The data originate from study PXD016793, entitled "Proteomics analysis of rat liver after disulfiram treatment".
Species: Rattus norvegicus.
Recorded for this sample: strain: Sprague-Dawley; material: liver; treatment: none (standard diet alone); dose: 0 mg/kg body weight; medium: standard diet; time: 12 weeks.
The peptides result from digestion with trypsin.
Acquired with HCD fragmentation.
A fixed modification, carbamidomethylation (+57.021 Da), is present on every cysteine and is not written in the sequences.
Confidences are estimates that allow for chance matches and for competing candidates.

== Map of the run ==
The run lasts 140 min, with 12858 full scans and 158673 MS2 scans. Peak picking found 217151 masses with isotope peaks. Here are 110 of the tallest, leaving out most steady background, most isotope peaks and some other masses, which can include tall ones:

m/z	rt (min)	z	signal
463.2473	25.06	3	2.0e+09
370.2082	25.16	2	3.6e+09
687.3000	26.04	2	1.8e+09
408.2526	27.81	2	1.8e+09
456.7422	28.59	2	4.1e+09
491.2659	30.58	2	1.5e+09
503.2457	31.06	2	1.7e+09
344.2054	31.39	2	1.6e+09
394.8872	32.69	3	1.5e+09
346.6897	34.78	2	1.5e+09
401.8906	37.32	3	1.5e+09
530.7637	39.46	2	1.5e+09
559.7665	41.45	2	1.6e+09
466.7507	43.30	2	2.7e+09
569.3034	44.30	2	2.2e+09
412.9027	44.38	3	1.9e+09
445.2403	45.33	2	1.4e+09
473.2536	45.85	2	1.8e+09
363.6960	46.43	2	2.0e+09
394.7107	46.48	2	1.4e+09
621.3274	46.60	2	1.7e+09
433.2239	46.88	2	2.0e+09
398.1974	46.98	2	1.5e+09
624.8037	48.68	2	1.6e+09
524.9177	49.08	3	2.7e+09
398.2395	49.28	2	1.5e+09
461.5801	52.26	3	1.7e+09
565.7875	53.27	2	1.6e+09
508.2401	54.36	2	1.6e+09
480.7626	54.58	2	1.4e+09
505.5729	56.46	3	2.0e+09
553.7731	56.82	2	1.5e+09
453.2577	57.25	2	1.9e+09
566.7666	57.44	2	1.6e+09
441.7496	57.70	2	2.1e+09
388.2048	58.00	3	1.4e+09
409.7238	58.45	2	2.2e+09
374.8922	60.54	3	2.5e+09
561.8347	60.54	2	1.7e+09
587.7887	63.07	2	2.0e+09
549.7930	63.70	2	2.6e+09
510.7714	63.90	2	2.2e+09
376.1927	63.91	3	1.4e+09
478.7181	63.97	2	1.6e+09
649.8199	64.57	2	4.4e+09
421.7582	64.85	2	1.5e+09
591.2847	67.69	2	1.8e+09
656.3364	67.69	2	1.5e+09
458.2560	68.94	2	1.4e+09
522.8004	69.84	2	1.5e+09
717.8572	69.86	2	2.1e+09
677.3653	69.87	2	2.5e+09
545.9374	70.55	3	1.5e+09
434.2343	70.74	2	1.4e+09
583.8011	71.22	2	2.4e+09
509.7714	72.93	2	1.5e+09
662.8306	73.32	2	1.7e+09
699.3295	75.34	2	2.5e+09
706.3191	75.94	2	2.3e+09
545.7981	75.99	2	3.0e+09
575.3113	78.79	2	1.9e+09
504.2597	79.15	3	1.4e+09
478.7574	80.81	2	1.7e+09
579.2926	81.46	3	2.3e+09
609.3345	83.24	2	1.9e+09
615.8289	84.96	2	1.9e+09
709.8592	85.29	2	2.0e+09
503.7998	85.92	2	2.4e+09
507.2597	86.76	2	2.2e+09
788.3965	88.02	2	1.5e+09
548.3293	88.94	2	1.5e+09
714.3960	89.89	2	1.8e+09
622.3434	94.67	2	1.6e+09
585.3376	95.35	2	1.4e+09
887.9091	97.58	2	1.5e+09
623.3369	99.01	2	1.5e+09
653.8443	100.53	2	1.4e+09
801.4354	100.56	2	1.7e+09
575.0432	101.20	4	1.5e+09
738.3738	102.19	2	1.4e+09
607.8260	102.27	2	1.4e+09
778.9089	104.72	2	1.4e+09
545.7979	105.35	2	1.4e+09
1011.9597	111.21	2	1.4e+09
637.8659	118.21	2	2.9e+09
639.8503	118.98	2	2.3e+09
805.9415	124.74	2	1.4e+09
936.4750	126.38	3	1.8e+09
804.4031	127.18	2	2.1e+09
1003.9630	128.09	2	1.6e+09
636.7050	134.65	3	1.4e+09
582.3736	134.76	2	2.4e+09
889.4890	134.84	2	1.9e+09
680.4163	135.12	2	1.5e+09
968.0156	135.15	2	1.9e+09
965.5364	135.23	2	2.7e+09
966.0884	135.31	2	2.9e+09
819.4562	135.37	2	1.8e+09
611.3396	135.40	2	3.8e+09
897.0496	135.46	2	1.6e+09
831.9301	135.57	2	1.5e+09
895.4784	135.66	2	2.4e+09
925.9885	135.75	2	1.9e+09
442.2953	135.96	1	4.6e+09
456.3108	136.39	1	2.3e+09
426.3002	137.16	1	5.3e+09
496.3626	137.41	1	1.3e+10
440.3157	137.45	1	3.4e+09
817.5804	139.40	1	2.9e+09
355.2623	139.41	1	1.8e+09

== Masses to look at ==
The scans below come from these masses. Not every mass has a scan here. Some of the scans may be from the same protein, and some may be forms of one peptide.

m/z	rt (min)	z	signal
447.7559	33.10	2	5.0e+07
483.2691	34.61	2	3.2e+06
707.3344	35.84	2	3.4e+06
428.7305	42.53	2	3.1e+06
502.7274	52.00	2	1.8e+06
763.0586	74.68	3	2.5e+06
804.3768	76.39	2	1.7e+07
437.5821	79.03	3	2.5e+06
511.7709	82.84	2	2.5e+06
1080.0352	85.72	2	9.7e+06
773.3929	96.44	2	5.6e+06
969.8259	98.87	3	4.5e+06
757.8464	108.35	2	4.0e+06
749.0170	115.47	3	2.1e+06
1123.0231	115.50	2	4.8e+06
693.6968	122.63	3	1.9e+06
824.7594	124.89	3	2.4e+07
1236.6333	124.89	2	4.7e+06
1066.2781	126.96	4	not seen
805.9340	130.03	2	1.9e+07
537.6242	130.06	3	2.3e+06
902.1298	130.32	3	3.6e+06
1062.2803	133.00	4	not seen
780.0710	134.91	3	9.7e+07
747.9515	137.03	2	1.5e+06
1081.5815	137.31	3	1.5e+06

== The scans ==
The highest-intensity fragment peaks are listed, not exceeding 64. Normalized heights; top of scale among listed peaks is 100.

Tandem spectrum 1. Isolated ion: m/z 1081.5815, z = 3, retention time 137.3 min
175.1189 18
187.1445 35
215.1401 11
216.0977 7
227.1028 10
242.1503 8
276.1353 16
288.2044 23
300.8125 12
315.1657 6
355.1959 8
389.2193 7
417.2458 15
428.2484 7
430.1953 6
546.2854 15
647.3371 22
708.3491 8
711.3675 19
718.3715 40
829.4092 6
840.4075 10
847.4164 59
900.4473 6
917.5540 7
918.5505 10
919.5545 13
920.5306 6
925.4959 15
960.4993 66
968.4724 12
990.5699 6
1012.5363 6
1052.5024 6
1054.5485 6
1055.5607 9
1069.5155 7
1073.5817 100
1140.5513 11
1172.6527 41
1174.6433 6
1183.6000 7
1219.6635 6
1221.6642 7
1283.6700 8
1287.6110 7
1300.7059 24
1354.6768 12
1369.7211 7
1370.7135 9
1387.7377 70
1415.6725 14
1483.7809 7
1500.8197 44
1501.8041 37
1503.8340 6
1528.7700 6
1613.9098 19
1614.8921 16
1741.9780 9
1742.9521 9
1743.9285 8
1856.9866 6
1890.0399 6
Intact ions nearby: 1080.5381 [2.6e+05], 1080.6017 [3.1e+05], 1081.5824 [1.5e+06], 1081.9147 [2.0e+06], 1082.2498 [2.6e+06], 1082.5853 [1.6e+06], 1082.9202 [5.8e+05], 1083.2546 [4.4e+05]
Peak labels: {"y1": 175.12, "y2": 288.20, "y3": 417.25, "y4": 546.29, "y5": 647.34, "y6": 718.37, "y7": 847.42, "y8": 960.50, "y9": 1073.58, "y10": 1172.65, "y11": 1300.71, "y12": 1387.74, "y13": 1500.82, "y14": 1613.91, "y15": 1741.98, "b2": 215.14, "b8": 925.50, "b9": 1054.55, "b11": 1283.67, "b12": 1354.68, "y5-18^2": 315.17, "y7-18": 829.41, "y9-18": 1055.56, "y12-18": 1369.72, "y12-17": 1370.71, "y13-17": 1483.78, "a2": 187.14, "SQ internal": 216.10, "PE internal": 227.10, "QI internal": 242.15, "FQ internal": 276.14, "PEK internal": 355.20, "FQI internal": 389.22, "ISQV internal": 428.25, "EQTA internal": 430.20, "PEKDQI internal": 711.37}
Ranking:
1) TLPEKDQIEQTAFQIISQVILEATEEIR | firm

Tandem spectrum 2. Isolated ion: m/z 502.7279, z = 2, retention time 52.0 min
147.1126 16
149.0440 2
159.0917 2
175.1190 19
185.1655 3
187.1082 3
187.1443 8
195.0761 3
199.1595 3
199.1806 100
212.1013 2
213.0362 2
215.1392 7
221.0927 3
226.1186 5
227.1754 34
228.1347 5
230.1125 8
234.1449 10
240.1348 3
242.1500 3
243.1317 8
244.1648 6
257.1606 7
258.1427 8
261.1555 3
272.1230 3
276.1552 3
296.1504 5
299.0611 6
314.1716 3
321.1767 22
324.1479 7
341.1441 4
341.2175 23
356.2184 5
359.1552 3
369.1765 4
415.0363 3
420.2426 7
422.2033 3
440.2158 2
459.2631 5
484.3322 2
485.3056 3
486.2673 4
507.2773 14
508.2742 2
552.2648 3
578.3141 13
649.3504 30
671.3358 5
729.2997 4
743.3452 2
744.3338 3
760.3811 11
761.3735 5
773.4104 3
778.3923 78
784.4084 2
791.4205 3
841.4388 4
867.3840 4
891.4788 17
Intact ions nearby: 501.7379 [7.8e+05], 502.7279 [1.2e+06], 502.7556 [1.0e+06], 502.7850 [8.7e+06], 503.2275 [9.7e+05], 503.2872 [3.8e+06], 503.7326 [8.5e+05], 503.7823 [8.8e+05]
Peak labels: {"y1": 147.11, "y2": 276.16, "y4": 552.26, "y6": 867.38, "b2": 324.15, "b5": 729.30, "y2-18": 258.14, "a2": 296.15, "immonium W": 159.09}
Ranking:
1) HWEFEEK | good
Probably co-isolated: LLEAASVSSK/2 at m/z 502.78, with b2 227.18, y2 234.14, y3 321.18, b3 356.22, y4 420.24, y5 507.28, y6 578.31, y7 649.35, y8 778.39, y9 891.48

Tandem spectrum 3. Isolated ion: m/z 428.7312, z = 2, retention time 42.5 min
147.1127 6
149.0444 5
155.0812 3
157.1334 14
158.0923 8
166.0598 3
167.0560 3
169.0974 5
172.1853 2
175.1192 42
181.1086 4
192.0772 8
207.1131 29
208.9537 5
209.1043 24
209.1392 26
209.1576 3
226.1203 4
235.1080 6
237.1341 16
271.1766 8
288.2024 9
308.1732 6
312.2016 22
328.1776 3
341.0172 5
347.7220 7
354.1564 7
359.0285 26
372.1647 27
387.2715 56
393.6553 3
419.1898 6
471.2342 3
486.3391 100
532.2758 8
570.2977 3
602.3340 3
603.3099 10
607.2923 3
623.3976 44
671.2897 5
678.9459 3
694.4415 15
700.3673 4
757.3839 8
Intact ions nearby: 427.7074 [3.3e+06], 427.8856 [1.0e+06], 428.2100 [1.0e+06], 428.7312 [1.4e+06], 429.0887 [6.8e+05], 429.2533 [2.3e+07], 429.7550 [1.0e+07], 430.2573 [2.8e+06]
Peak labels: {"y1": 175.12, "y3": 419.19, "y4": 532.28, "y5": 603.31, "y6": 700.37, "y7": 757.38, "y1-17": 158.09}
Ranking:
1) VGPAIEDR | good
Probably co-isolated: YAHVVLR/2 at m/z 429.26, with b2 235.11, y2 288.20, b3 372.16, y3 387.27, b4 471.23, y4 486.34, y5 623.40, y6 694.44

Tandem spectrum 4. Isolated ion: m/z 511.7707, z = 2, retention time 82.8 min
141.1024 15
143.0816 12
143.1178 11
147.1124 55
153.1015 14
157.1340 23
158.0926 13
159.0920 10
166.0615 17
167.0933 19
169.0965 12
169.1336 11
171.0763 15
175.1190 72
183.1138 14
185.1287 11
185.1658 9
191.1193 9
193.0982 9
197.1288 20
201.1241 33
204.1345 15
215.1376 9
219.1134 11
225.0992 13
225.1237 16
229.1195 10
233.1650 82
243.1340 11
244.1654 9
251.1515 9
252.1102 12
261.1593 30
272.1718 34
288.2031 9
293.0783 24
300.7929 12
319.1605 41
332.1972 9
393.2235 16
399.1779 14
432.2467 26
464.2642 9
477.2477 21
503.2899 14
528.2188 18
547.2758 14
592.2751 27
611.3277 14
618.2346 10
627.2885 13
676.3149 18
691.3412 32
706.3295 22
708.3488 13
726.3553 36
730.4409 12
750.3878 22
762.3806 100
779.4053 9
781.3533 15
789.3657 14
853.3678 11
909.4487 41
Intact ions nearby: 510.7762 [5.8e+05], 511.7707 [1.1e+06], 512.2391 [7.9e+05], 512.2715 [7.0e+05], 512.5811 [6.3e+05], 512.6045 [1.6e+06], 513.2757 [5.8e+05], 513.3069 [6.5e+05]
Peak labels: {"y1": 147.11, "y4": 477.25, "y5": 592.28, "y6": 691.34, "y7": 762.38, "y8": 909.45, "b2": 261.16, "b3": 332.20, "a2": 233.17}
Ranking:
1) IFAVDCGLK | firm

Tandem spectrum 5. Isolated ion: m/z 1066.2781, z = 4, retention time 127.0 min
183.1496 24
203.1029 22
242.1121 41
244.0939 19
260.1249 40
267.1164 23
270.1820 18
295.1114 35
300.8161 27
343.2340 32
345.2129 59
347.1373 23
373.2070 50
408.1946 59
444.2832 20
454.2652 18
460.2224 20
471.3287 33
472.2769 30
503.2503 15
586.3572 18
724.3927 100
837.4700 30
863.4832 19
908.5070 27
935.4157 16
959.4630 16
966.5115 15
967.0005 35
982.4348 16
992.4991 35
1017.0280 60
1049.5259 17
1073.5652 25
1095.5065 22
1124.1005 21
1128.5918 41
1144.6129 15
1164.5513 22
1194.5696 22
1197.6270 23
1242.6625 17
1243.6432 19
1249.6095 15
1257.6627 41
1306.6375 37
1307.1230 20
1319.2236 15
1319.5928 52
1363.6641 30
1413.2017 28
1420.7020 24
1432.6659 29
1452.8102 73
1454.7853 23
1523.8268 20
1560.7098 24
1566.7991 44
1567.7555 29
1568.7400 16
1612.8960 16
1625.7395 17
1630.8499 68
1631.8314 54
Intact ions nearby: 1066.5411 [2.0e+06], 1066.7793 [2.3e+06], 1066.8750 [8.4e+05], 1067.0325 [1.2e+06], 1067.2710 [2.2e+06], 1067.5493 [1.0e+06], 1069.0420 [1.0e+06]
Peak labels: {"y3": 343.23, "y4": 471.33, "y5": 586.36, "y11": 1242.66, "y13": 1452.81, "y14": 1523.83, "y18^2": 966.51, "y19^2": 1017.03, "y20^2": 1073.57, "y21^2": 1124.10, "y22^2": 1197.63, "b2": 295.11, "b3": 408.19, "b7": 863.48, "b8": 992.50, "b9": 1049.53, "b10": 1164.55, "b14": 1625.74, "b21^2": 1194.57, "a2": 267.12, "TITG internal": 373.21}
Ranking:
1) M[Oxidation]FILDKVEGDTCSLNEFTITGSTYAPIGEVQKDDKPVK | firm

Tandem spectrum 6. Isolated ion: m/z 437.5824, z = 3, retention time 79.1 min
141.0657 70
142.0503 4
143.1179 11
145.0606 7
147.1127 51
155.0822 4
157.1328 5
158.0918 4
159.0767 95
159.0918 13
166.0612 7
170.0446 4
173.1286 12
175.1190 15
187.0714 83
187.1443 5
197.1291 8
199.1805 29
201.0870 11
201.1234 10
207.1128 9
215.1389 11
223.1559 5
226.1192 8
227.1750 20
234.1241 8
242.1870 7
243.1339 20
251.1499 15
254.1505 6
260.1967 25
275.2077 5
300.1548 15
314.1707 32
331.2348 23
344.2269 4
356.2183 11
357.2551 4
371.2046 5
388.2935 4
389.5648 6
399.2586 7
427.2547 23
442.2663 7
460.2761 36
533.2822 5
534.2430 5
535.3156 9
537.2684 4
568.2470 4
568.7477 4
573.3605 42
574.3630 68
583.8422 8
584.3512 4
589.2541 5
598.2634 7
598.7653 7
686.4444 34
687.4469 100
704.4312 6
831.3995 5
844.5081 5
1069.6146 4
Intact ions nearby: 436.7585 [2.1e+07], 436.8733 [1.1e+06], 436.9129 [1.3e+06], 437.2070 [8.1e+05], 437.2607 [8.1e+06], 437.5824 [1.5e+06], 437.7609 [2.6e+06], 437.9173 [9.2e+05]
Peak labels: {"y1": 147.11, "y2": 275.21, "y3": 388.29, "y7": 844.51, "y9": 1069.61, "y9^2": 535.32, "y10^2": 583.84, "y10^3": 389.56, "b2": 145.06}
Ranking:
1) SGPPQVDELLKK | good

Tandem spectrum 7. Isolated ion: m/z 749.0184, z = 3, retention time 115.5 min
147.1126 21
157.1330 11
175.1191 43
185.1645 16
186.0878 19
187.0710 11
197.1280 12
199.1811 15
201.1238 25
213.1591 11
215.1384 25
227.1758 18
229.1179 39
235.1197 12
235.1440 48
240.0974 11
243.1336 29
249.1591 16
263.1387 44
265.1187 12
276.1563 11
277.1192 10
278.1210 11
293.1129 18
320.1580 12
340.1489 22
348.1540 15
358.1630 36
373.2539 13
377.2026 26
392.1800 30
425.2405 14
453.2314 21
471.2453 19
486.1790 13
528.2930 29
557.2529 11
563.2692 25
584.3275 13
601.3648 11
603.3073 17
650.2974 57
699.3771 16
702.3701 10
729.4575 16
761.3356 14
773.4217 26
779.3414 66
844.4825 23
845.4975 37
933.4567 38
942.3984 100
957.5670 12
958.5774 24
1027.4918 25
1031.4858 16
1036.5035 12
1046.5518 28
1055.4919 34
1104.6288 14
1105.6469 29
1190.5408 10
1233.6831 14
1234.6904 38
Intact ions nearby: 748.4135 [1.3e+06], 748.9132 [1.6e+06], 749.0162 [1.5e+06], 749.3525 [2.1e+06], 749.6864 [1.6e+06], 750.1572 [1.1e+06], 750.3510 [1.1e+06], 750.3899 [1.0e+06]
Peak labels: {"y1": 147.11, "y2": 276.16, "y3": 377.20, "y5": 563.27, "y6": 650.30, "y7": 779.34, "y8": 942.40, "y9": 1055.49, "b2": 229.12, "b3": 358.16, "b4": 471.25, "b5": 584.33, "b9": 1027.49, "y7-18": 761.34, "b3-18": 340.15, "b4-18": 453.23, "a2": 201.12}
Ranking:
1) VEEILEQADYLYESGETEK | firm
Probably co-isolated: VYEFLDKLDVVR/2 at m/z 748.41, with y1 175.12, b2 263.14, y3 373.25, b3 392.18, y5 601.36, y6 729.46, y7 844.48, y8 957.57, y10 1233.68

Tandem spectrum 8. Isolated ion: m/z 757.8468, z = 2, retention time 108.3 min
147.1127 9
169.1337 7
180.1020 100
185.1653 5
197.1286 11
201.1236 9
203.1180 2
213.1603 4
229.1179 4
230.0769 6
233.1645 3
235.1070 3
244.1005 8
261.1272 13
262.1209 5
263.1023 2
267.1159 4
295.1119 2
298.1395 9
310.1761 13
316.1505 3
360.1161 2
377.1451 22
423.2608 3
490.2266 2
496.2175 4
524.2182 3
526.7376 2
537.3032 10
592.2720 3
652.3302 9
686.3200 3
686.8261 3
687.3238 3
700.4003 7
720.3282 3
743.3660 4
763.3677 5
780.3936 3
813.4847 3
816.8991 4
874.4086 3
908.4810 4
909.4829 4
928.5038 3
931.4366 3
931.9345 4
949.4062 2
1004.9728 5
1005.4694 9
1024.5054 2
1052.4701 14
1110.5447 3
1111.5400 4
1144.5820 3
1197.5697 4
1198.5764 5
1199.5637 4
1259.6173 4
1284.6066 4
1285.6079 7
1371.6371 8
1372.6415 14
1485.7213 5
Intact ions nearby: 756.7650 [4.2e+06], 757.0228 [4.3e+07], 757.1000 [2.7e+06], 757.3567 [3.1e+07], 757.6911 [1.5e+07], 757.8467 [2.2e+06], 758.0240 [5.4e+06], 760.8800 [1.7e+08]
Peak labels: {"y1": 147.11, "y5": 592.27, "y9": 1052.47, "y9^2": 526.74, "b2": 229.12, "b3": 316.15, "b3-18": 298.14, "a2": 201.12}
Ranking:
1) DLSFPYEAVEGCK | good

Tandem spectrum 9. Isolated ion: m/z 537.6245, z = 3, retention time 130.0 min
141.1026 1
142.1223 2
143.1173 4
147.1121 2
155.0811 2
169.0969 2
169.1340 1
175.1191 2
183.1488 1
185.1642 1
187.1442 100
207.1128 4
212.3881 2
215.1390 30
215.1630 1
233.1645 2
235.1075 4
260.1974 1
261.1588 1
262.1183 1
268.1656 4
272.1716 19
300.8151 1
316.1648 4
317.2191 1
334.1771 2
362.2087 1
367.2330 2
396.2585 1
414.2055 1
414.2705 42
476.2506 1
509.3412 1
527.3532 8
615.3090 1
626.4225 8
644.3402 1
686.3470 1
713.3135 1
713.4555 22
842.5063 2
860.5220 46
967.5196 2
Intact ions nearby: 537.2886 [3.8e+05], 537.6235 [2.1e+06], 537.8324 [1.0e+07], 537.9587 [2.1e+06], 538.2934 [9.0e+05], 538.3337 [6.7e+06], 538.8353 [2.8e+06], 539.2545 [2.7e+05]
Peak labels: {"y1": 175.12, "y2": 272.17, "y5": 615.31, "y6": 686.35, "y9": 967.52, "b2": 215.14, "b3": 362.21, "b4": 476.25, "b6": 644.34, "a2": 187.14, "PA-28 internal": 141.10, "PA internal": 169.10, "LF-28 internal": 233.16, "LF internal": 261.16, "FN internal": 262.12}
Ranking:
1) TLFNPAPAIADLDPR | firm

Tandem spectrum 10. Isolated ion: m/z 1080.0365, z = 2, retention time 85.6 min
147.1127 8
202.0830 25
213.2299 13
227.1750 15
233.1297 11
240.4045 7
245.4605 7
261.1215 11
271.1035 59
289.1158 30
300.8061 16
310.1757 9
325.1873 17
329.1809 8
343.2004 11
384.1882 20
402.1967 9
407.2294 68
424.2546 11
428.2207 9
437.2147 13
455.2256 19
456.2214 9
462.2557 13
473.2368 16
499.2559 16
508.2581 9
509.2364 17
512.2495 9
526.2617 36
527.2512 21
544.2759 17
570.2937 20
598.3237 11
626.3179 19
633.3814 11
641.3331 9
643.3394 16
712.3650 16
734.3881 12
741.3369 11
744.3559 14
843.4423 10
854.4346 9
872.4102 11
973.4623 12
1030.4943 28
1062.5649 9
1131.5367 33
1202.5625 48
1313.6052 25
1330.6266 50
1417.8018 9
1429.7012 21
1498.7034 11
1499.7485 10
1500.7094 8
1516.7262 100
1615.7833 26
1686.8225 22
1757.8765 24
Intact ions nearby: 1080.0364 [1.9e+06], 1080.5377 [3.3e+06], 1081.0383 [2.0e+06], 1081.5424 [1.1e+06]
Peak labels: {"y1": 147.11, "y2": 310.18, "y3": 407.23, "y4": 570.29, "y6": 744.36, "y7": 872.41, "y8": 973.46, "y9": 1030.49, "y10": 1131.54, "y11": 1202.56, "y12": 1330.63, "y13": 1429.70, "y14": 1516.73, "y15": 1615.78, "y16": 1686.82, "y17": 1757.88, "b2": 202.08, "b3": 289.12, "b4": 402.20, "b5": 473.24, "b6": 544.28, "b7": 643.34, "y12-17": 1313.61, "y14-18": 1498.70, "b3-18": 271.10, "b4-18": 384.19, "b5-18": 455.23, "b6-18": 526.26, "b6-17": 527.25, "b7-17": 626.32, "b8-18": 712.37, "a3": 261.12, "AAVS internal": 329.18, "SIAA internal": 343.20}
Ranking:
1) SNSIAAVSVQATGTQSSYPYK | firm

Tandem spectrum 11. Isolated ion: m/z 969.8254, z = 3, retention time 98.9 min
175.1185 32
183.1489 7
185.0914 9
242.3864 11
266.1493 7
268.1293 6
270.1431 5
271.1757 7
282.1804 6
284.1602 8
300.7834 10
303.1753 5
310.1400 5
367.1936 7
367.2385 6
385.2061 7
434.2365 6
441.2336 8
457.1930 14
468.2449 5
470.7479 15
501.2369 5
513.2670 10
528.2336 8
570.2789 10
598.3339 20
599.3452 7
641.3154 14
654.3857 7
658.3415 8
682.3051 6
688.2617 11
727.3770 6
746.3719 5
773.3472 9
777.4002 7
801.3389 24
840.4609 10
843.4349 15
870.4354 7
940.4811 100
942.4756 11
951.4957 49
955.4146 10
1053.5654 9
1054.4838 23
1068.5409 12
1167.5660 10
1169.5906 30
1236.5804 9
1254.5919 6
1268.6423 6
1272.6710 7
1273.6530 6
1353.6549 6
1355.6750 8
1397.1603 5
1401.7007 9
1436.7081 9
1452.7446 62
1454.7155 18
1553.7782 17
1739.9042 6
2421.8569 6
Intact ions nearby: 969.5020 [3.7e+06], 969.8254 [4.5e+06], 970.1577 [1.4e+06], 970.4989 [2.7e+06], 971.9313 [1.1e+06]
Peak labels: {"y1": 175.12, "y2": 303.18, "y6": 746.37, "y7": 843.43, "y8": 940.48, "y8^2": 470.75, "y9": 1068.54, "y10": 1169.59, "y11": 1268.64, "y12": 1355.68, "y13": 1452.74, "y14": 1553.78, "y14^2": 777.40, "y16": 1739.90, "y16^2": 870.44, "y20^2": 1053.57, "b4": 441.23, "b5": 570.28, "b6": 641.32, "b7": 801.34, "b9": 955.41, "b10": 1054.48, "b11": 1167.57, "b12": 1254.59, "b13": 1353.65, "b14": 1454.72, "b12-18": 1236.58, "b14-18": 1436.71, "a2": 183.15, "a7": 773.35, "PS internal": 185.09, "PSV-18 internal": 266.15, "PSV internal": 284.16, "SVTP internal": 385.21, "PTEE internal": 457.19, "PSVTQ internal": 513.27, "PTEEAC internal": 688.26}
Ranking:
1) LPTEEACPGVLSVTPSVTQPPGKEEQR via the M+1 peak | good

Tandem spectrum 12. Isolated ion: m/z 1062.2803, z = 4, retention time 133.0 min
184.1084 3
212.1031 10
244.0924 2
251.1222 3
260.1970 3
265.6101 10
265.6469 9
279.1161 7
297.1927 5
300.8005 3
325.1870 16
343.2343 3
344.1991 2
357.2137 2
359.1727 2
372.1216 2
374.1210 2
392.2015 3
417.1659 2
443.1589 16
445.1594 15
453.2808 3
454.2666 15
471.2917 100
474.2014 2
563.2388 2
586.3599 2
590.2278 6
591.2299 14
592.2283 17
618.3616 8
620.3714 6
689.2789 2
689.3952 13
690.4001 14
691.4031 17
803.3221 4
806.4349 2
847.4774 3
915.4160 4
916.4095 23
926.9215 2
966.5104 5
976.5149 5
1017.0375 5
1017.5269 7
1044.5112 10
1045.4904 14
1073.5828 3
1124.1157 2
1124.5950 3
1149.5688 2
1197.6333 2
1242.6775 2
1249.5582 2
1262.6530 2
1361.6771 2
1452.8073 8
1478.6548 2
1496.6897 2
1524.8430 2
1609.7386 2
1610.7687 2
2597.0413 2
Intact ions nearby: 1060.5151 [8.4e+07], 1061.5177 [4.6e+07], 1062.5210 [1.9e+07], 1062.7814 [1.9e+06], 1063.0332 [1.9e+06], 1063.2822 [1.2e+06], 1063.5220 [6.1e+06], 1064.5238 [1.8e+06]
Against scan 5, the neutral mass is about 15.99 Da lighter. The peaks in common include that scan's y5, y11, y13, y18^2, y19^2, y20^2, y21^2 and y22^2. Moved by the same mass: scan 5's b2 to 279.12, b3 to 392.20, b7 to 847.48, b8 to 976.51, b14 to 1609.74.
Peak labels: {"y3": 343.23, "y5": 586.36, "y11": 1242.68, "y13": 1452.81, "y18^2": 966.51, "y19^2": 1017.04, "y20^2": 1073.58, "y21^2": 1124.12, "y22^2": 1197.63, "b2": 279.12, "b3": 392.20, "b7": 847.48, "b8": 976.51, "b13": 1496.69, "b14": 1609.74, "b16^2": 926.92, "b13-18": 1478.65, "a2": 251.12}
Ranking:
1) MFILDKVEGDTCSLNEFTITGSTYAPIGEVQKDDKPVK | good

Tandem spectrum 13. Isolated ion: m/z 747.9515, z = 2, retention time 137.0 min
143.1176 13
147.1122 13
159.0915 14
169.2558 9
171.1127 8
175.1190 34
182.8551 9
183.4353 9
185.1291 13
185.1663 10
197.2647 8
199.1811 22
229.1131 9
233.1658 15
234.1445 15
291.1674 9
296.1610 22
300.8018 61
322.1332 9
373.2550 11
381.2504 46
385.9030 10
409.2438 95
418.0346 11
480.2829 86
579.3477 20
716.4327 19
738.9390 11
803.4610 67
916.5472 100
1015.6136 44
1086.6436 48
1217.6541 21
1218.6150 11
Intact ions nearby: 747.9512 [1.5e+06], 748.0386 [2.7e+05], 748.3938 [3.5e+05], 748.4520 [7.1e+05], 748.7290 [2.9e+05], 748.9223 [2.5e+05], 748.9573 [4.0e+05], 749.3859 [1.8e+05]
Peak labels: {"y1": 175.12, "y3": 373.26, "y6": 716.43, "y7": 803.46, "y8": 916.55, "y9": 1015.61, "y10": 1086.64, "b3": 296.16, "b4": 409.24, "b5": 480.28, "b6": 579.35, "a4": 381.25, "precursor-18^2": 738.94, "AV-28 internal": 143.12, "AV internal": 171.11, "IA internal": 185.13}
Ranking:
1) [Gln->pyro-Glu]-QIALAVLSTELVVR | firm

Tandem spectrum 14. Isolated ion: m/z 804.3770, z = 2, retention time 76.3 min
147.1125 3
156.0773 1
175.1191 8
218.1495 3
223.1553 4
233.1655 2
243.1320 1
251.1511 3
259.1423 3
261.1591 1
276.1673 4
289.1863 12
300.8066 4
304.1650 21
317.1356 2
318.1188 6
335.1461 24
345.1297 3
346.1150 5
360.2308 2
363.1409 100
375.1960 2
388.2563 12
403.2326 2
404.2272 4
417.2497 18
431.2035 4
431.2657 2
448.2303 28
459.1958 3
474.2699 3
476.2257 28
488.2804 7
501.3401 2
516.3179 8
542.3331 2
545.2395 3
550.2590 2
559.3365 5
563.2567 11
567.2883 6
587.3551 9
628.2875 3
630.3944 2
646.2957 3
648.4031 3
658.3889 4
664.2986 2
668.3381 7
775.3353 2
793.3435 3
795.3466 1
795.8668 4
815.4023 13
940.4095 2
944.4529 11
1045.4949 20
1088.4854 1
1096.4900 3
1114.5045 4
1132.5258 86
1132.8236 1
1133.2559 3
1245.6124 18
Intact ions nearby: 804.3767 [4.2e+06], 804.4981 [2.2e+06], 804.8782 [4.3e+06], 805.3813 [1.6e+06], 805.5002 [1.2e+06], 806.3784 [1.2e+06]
Peak labels: {"y1": 175.12, "y2": 276.17, "y3": 404.23, "y4": 567.29, "y5": 668.34, "y6": 815.40, "y7": 944.45, "y8": 1045.49, "y9": 1132.53, "y10": 1245.61, "b3": 363.14, "b4": 476.23, "b5": 563.26, "b6": 664.30, "b7": 793.34, "b8": 940.41, "y2-17": 259.14, "y4-17": 550.26, "y9-18": 1114.50, "b3-18": 345.13, "b3-17": 346.12, "b4-17": 459.20, "b5-18": 545.24, "b6-18": 646.30, "b7-18": 775.34, "a3": 335.15, "a4": 448.23, "precursor-17^2": 795.87, "HI-28 internal": 223.16, "HI internal": 251.15}
Ranking:
1) [Gln->pyro-Glu]-QNHISTEFTYQTR | firm

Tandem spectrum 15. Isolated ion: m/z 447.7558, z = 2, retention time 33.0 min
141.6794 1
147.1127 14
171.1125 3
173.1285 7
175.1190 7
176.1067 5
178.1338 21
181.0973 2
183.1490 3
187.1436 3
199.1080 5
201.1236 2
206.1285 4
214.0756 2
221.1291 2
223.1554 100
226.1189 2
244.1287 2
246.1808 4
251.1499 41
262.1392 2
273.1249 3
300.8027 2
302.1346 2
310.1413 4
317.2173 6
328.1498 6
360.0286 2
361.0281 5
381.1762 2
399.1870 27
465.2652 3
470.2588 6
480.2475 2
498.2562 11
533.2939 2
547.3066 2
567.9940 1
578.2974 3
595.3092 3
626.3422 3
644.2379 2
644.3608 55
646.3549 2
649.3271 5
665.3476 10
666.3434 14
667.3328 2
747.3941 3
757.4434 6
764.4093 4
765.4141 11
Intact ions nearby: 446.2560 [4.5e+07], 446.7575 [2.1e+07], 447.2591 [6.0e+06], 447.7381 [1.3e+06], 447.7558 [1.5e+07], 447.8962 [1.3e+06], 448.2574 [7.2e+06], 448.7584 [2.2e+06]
Peak labels: {"y1": 147.11, "y2": 246.18, "y3": 317.22, "y5": 547.31, "y6": 644.36, "y7": 757.44, "b2": 251.15, "b5": 578.30, "b6": 649.33, "a2": 223.16, "AV internal": 171.11, "PT-18 internal": 181.10, "PT internal": 199.11, "TEA internal": 302.13, "PTE-18 internal": 310.14, "PTE internal": 328.15, "PTEA internal": 399.19, "PTEAV internal": 498.26}
Ranking:
1) HIPTEAVK | firm

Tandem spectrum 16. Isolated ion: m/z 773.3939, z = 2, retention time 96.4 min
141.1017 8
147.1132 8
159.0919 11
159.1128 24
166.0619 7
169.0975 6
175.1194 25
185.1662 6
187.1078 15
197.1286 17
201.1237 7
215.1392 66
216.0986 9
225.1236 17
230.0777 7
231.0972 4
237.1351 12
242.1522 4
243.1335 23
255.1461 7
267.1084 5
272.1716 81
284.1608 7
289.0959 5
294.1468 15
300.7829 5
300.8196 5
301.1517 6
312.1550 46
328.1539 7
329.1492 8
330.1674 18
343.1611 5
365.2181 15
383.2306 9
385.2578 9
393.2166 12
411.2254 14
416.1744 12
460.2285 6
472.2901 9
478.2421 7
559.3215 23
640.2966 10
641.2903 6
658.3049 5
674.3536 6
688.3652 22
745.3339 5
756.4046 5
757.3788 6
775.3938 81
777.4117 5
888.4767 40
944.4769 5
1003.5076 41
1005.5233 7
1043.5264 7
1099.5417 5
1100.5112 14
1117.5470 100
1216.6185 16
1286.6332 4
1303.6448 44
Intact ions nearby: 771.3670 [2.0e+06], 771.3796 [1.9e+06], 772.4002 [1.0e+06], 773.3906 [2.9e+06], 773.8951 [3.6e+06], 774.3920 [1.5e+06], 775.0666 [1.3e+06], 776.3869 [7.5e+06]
Peak labels: {"y1": 175.12, "y2": 272.17, "y3": 385.26, "y4": 472.29, "y5": 559.32, "y6": 688.37, "y7": 775.39, "y8": 888.48, "y9": 1003.51, "y10": 1117.55, "y11": 1216.62, "y12": 1303.64, "b2": 243.13, "b3": 330.17, "b6": 658.30, "y2-17": 255.15, "y7-18": 757.38, "y10-18": 1099.54, "y10-17": 1100.51, "y12-17": 1286.63, "b2-18": 225.12, "b3-18": 312.16, "b4-18": 411.23, "b6-18": 640.30, "a2": 215.14, "SV-28 internal": 159.11, "SV-18 internal": 169.10, "SV internal": 187.11, "LS internal": 201.12, "ND internal": 230.08, "SVN internal": 301.15, "NDL internal": 343.16}
Ranking:
1) ELSVNDLSESSIPR | firm

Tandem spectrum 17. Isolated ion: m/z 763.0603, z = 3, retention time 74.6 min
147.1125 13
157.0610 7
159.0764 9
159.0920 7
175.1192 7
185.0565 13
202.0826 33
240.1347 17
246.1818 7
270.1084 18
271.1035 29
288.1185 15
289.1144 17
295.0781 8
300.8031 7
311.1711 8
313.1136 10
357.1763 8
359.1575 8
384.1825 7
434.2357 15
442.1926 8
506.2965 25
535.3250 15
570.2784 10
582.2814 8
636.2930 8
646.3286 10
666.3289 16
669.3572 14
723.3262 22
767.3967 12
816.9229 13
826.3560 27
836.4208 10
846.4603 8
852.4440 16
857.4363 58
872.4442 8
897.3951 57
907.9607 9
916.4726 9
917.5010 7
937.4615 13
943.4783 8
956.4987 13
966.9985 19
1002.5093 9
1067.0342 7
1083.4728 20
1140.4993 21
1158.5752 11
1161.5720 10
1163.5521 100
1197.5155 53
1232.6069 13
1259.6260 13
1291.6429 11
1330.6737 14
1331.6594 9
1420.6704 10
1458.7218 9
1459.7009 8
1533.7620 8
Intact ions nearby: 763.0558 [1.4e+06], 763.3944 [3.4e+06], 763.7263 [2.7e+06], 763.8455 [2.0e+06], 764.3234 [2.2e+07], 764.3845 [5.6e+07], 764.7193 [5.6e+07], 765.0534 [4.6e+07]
Relative to scan 10, the neutral mass is about 128.10 Da heavier. Recurring here: scan 10's b2, b3 and y1. Shifted by that mass: scan 10's y3 to 535.33 (y4 here), y6 to 872.44 (y7 here), y9 to 1158.58 (y10 here), y10 to 1259.63 (y11 here), y11 to 1330.67 (y12 here).
Peak labels: {"y1": 147.11, "y4": 535.33, "y7": 872.44, "y10": 1158.58, "y11": 1259.63, "y12": 1330.67, "y13": 1458.72, "y17^2": 907.96, "y18^2": 943.48, "b2": 202.08, "b3": 289.11, "y6-18": 767.40, "b2-17": 185.06, "b3-18": 271.10, "b4-18": 384.18}
Ranking:
1) SNSIAAVSVQATGTQSSYPYKK | firm

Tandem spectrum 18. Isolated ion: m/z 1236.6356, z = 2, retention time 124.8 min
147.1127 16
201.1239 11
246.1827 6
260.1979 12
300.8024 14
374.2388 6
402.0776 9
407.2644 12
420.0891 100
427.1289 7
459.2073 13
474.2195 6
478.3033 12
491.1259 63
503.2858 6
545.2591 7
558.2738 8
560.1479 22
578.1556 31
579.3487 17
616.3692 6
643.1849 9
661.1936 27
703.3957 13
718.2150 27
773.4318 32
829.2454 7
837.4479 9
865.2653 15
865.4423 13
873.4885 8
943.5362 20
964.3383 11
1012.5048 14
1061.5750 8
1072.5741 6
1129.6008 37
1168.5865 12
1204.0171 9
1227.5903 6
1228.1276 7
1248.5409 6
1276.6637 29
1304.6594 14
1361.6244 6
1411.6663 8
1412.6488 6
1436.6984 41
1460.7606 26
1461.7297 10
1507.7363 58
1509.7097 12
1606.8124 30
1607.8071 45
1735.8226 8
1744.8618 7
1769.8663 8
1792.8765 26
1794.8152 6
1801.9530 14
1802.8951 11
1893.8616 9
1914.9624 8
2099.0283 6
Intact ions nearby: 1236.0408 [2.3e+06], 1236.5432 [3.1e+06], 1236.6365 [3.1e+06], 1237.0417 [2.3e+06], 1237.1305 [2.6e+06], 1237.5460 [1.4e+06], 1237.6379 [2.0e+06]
Peak labels: {"y1": 147.11, "y2": 246.18, "y3": 374.24, "y4": 503.29, "y5": 616.37, "y6": 703.40, "y8": 873.49, "y10": 1061.58, "y12": 1304.66, "y14": 1460.76, "y15": 1607.81, "y16": 1744.86, "y18": 1914.96, "b2": 201.12, "b4": 459.21, "b5": 558.27, "b8": 865.44, "b9": 1012.50, "b11": 1168.59, "b13": 1411.67, "b17": 1769.87, "b20": 2099.03, "a8": 837.45, "precursor-17^2": 1228.13}
Ranking:
1) TVEEVLGHFGVNESTGLSLEQVK | firm

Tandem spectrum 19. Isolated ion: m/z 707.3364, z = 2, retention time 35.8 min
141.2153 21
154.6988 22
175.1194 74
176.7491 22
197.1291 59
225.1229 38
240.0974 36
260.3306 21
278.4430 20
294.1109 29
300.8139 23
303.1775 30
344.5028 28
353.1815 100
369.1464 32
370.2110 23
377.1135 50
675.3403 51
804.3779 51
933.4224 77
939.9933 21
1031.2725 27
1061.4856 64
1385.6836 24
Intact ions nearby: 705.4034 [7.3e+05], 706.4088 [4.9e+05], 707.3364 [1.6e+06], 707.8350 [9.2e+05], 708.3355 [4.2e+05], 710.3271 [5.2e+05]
Peak labels: {"y1": 175.12, "y2": 303.18, "y5": 675.34, "y6": 804.38, "y7": 933.42, "y8": 1061.49, "b2": 225.12, "b3": 353.18, "a2": 197.13, "IQQ internal": 370.21}
Ranking:
1) [Gln->pyro-Glu]-QIQQEEDEKQR | firm

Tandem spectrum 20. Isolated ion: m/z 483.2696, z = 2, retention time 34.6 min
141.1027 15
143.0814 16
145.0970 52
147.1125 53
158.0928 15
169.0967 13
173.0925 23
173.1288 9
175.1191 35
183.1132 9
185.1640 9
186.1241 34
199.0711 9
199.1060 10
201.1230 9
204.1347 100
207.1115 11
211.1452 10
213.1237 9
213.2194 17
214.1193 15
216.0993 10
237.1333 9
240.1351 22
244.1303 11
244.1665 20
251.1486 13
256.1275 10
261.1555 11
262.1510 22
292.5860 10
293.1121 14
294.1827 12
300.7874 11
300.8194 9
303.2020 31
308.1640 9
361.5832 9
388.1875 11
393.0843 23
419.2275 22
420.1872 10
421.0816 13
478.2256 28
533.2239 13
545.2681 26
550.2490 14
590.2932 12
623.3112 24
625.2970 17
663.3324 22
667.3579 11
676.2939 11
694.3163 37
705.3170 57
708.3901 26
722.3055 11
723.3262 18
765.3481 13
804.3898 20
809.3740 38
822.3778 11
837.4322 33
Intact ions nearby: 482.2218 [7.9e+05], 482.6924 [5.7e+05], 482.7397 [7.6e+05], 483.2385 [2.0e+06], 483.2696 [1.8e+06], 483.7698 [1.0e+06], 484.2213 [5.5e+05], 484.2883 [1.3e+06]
Peak labels: {"y1": 147.11, "y2": 204.13, "y3": 303.20, "y6": 708.39, "y7": 837.43, "b4": 550.25, "b5": 663.33, "y2-18": 186.12, "b2-18": 240.14, "b4-17": 533.22}
Ranking:
1) KEEYIVGK | firm

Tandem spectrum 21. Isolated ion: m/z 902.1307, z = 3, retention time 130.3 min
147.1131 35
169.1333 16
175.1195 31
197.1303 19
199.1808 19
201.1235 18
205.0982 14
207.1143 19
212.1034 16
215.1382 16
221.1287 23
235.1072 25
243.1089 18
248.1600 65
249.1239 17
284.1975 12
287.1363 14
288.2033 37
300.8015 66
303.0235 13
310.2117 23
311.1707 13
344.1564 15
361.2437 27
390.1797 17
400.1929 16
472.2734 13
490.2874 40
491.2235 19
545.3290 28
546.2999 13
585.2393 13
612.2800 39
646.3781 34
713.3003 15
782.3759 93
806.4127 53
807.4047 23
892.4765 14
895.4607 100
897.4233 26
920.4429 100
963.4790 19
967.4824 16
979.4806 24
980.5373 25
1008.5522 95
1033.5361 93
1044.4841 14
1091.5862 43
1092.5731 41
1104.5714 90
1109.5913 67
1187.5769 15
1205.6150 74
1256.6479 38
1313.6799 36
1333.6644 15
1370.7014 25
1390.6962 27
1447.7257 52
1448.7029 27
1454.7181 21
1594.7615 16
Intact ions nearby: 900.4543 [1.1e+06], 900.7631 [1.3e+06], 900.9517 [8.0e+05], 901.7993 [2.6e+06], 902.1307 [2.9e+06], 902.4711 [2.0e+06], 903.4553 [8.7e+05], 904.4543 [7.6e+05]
Peak labels: {"y1": 147.11, "y2": 248.16, "y3": 361.24, "y4": 490.29, "y6": 646.38, "y7": 806.41, "y8": 920.44, "y9": 1033.54, "y10": 1104.57, "y11": 1205.62, "y12": 1333.66, "y13": 1390.70, "y14": 1447.73, "y15": 1594.76, "b3": 400.19, "b4^2": 249.12, "b5": 612.28, "b7": 782.38, "b8": 895.46, "b9": 1008.55, "b10": 1109.59, "b11": 1256.65, "b12": 1313.68, "b13": 1370.70, "b17^2": 892.48, "y4-18": 472.27, "b10-18": 1091.59, "b10-17": 1092.57, "b10-18^2": 546.30, "FG internal": 205.10, "LT internal": 215.14, "GGQ internal": 243.11, "GIL internal": 284.20, "GQT internal": 287.14, "GGQT internal": 344.16}
Ranking:
1) NERPDGILLTFGGQTALNCGVELTK via the M+1 peak | firm

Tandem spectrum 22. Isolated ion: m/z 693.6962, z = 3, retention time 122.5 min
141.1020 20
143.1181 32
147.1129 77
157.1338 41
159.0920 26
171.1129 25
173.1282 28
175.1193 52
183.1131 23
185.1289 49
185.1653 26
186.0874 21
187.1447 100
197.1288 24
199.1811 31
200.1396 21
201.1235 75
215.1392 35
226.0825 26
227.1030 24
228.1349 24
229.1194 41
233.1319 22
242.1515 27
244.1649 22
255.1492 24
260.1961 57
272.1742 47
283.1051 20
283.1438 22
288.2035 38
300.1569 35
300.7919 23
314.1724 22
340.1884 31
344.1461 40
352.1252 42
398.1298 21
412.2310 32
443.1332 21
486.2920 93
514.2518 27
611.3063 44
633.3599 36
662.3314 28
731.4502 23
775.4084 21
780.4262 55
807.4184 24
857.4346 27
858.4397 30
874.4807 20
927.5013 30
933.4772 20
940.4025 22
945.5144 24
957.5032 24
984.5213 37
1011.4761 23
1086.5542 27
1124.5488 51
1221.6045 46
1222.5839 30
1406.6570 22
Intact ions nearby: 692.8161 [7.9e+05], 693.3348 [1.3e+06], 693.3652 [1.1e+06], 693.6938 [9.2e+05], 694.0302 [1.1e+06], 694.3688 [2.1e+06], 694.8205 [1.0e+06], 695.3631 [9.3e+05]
Peak labels: {"y1": 147.11, "y2": 260.20, "y9^2": 514.25, "y10": 1124.55, "y11": 1221.60, "y11^2": 611.31, "b2": 185.13, "b3": 314.17, "a2": 157.13, "AEV internal": 300.16}
Ranking:
1) IAEVLFANPPSSTYEEALK | good

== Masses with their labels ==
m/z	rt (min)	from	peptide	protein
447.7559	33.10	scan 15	HIPTEAVK	Rbks
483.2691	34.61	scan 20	KEEYIVGK	Akap1
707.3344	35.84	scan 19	[Gln->pyro-Glu]-QIQQEEDEKQR	Ssna1
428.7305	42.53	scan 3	VGPAIEDR	Akap1
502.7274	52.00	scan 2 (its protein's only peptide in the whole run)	HWEFEEK	RT1-Da (rests on one peptide)
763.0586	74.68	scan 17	SNSIAAVSVQATGTQSSYPYKK	Rbks
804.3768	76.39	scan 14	[Gln->pyro-Glu]-QNHISTEFTYQTR	Rbks
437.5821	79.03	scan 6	SGPPQVDELLKK	Akap1
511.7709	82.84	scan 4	IFAVDCGLK	Cad
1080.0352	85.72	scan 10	SNSIAAVSVQATGTQSSYPYK	Rbks
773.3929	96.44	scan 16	ELSVNDLSESSIPR	Mospd2
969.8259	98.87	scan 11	LPTEEACPGVLSVTPSVTQPPGKEEQR via the M+1 peak	Akap1
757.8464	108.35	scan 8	DLSFPYEAVEGCK	Akap1
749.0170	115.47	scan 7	VEEILEQADYLYESGETEK	Rmdn1
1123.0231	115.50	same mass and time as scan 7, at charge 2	VEEILEQADYLYESGETEK	Rmdn1
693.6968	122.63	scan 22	IAEVLFANPPSSTYEEALK	Rmdn1
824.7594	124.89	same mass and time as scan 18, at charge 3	TVEEVLGHFGVNESTGLSLEQVK	Atp2a2
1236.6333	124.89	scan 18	TVEEVLGHFGVNESTGLSLEQVK	Atp2a2
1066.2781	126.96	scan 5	M[Oxidation]FILDKVEGDTCSLNEFTITGSTYAPIGEVQKDDKPVK	Atp2a2
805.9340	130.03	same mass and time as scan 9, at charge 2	TLFNPAPAIADLDPR	Rbks
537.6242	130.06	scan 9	TLFNPAPAIADLDPR	Rbks
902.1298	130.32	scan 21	NERPDGILLTFGGQTALNCGVELTK via the M+1 peak	Cad
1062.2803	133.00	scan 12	MFILDKVEGDTCSLNEFTITGSTYAPIGEVQKDDKPVK	Atp2a2
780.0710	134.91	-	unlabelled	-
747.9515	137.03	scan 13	[Gln->pyro-Glu]-QIALAVLSTELVVR	Cad
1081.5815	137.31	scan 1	TLPEKDQIEQTAFQIISQVILEATEEIR	Akap1

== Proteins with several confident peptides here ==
- Scans 1, 3, 6, 8, 11 and 20: 6 peptides of A-kinase anchor protein 1, mitochondrial (Akap1, O88884). These scans cover residues 45-79, 149-161, 237-255 and 296-323 of its 854 residues.
- Scans 4, 13 and 21: 3 peptides of Multifunctional protein CAD (Cad, A0A8I5ZMM2). These scans cover residues 257-265, 545-569 and 954-967 of its 2321 residues.
- Scans 5, 12 and 18: 2 peptides of Sarcoplasmic/endoplasmic reticulum calcium ATPase 2 (Atp2a2, P11507). These scans cover residues 8-30 and 366-403 of its 1043 residues.
- Scans 7 and 22: 2 peptides of Regulator of microtubule dynamics protein 1 (Rmdn1, Q4G069). These scans cover residues 83-101 and 228-246 of its 310 residues.
- Scans 9, 10, 14, 15 and 17: 5 peptides of Ribokinase (Rbks, A6HA35). These scans cover residues 91-103, 175-189, 254-261 and 295-316 of its 323 residues.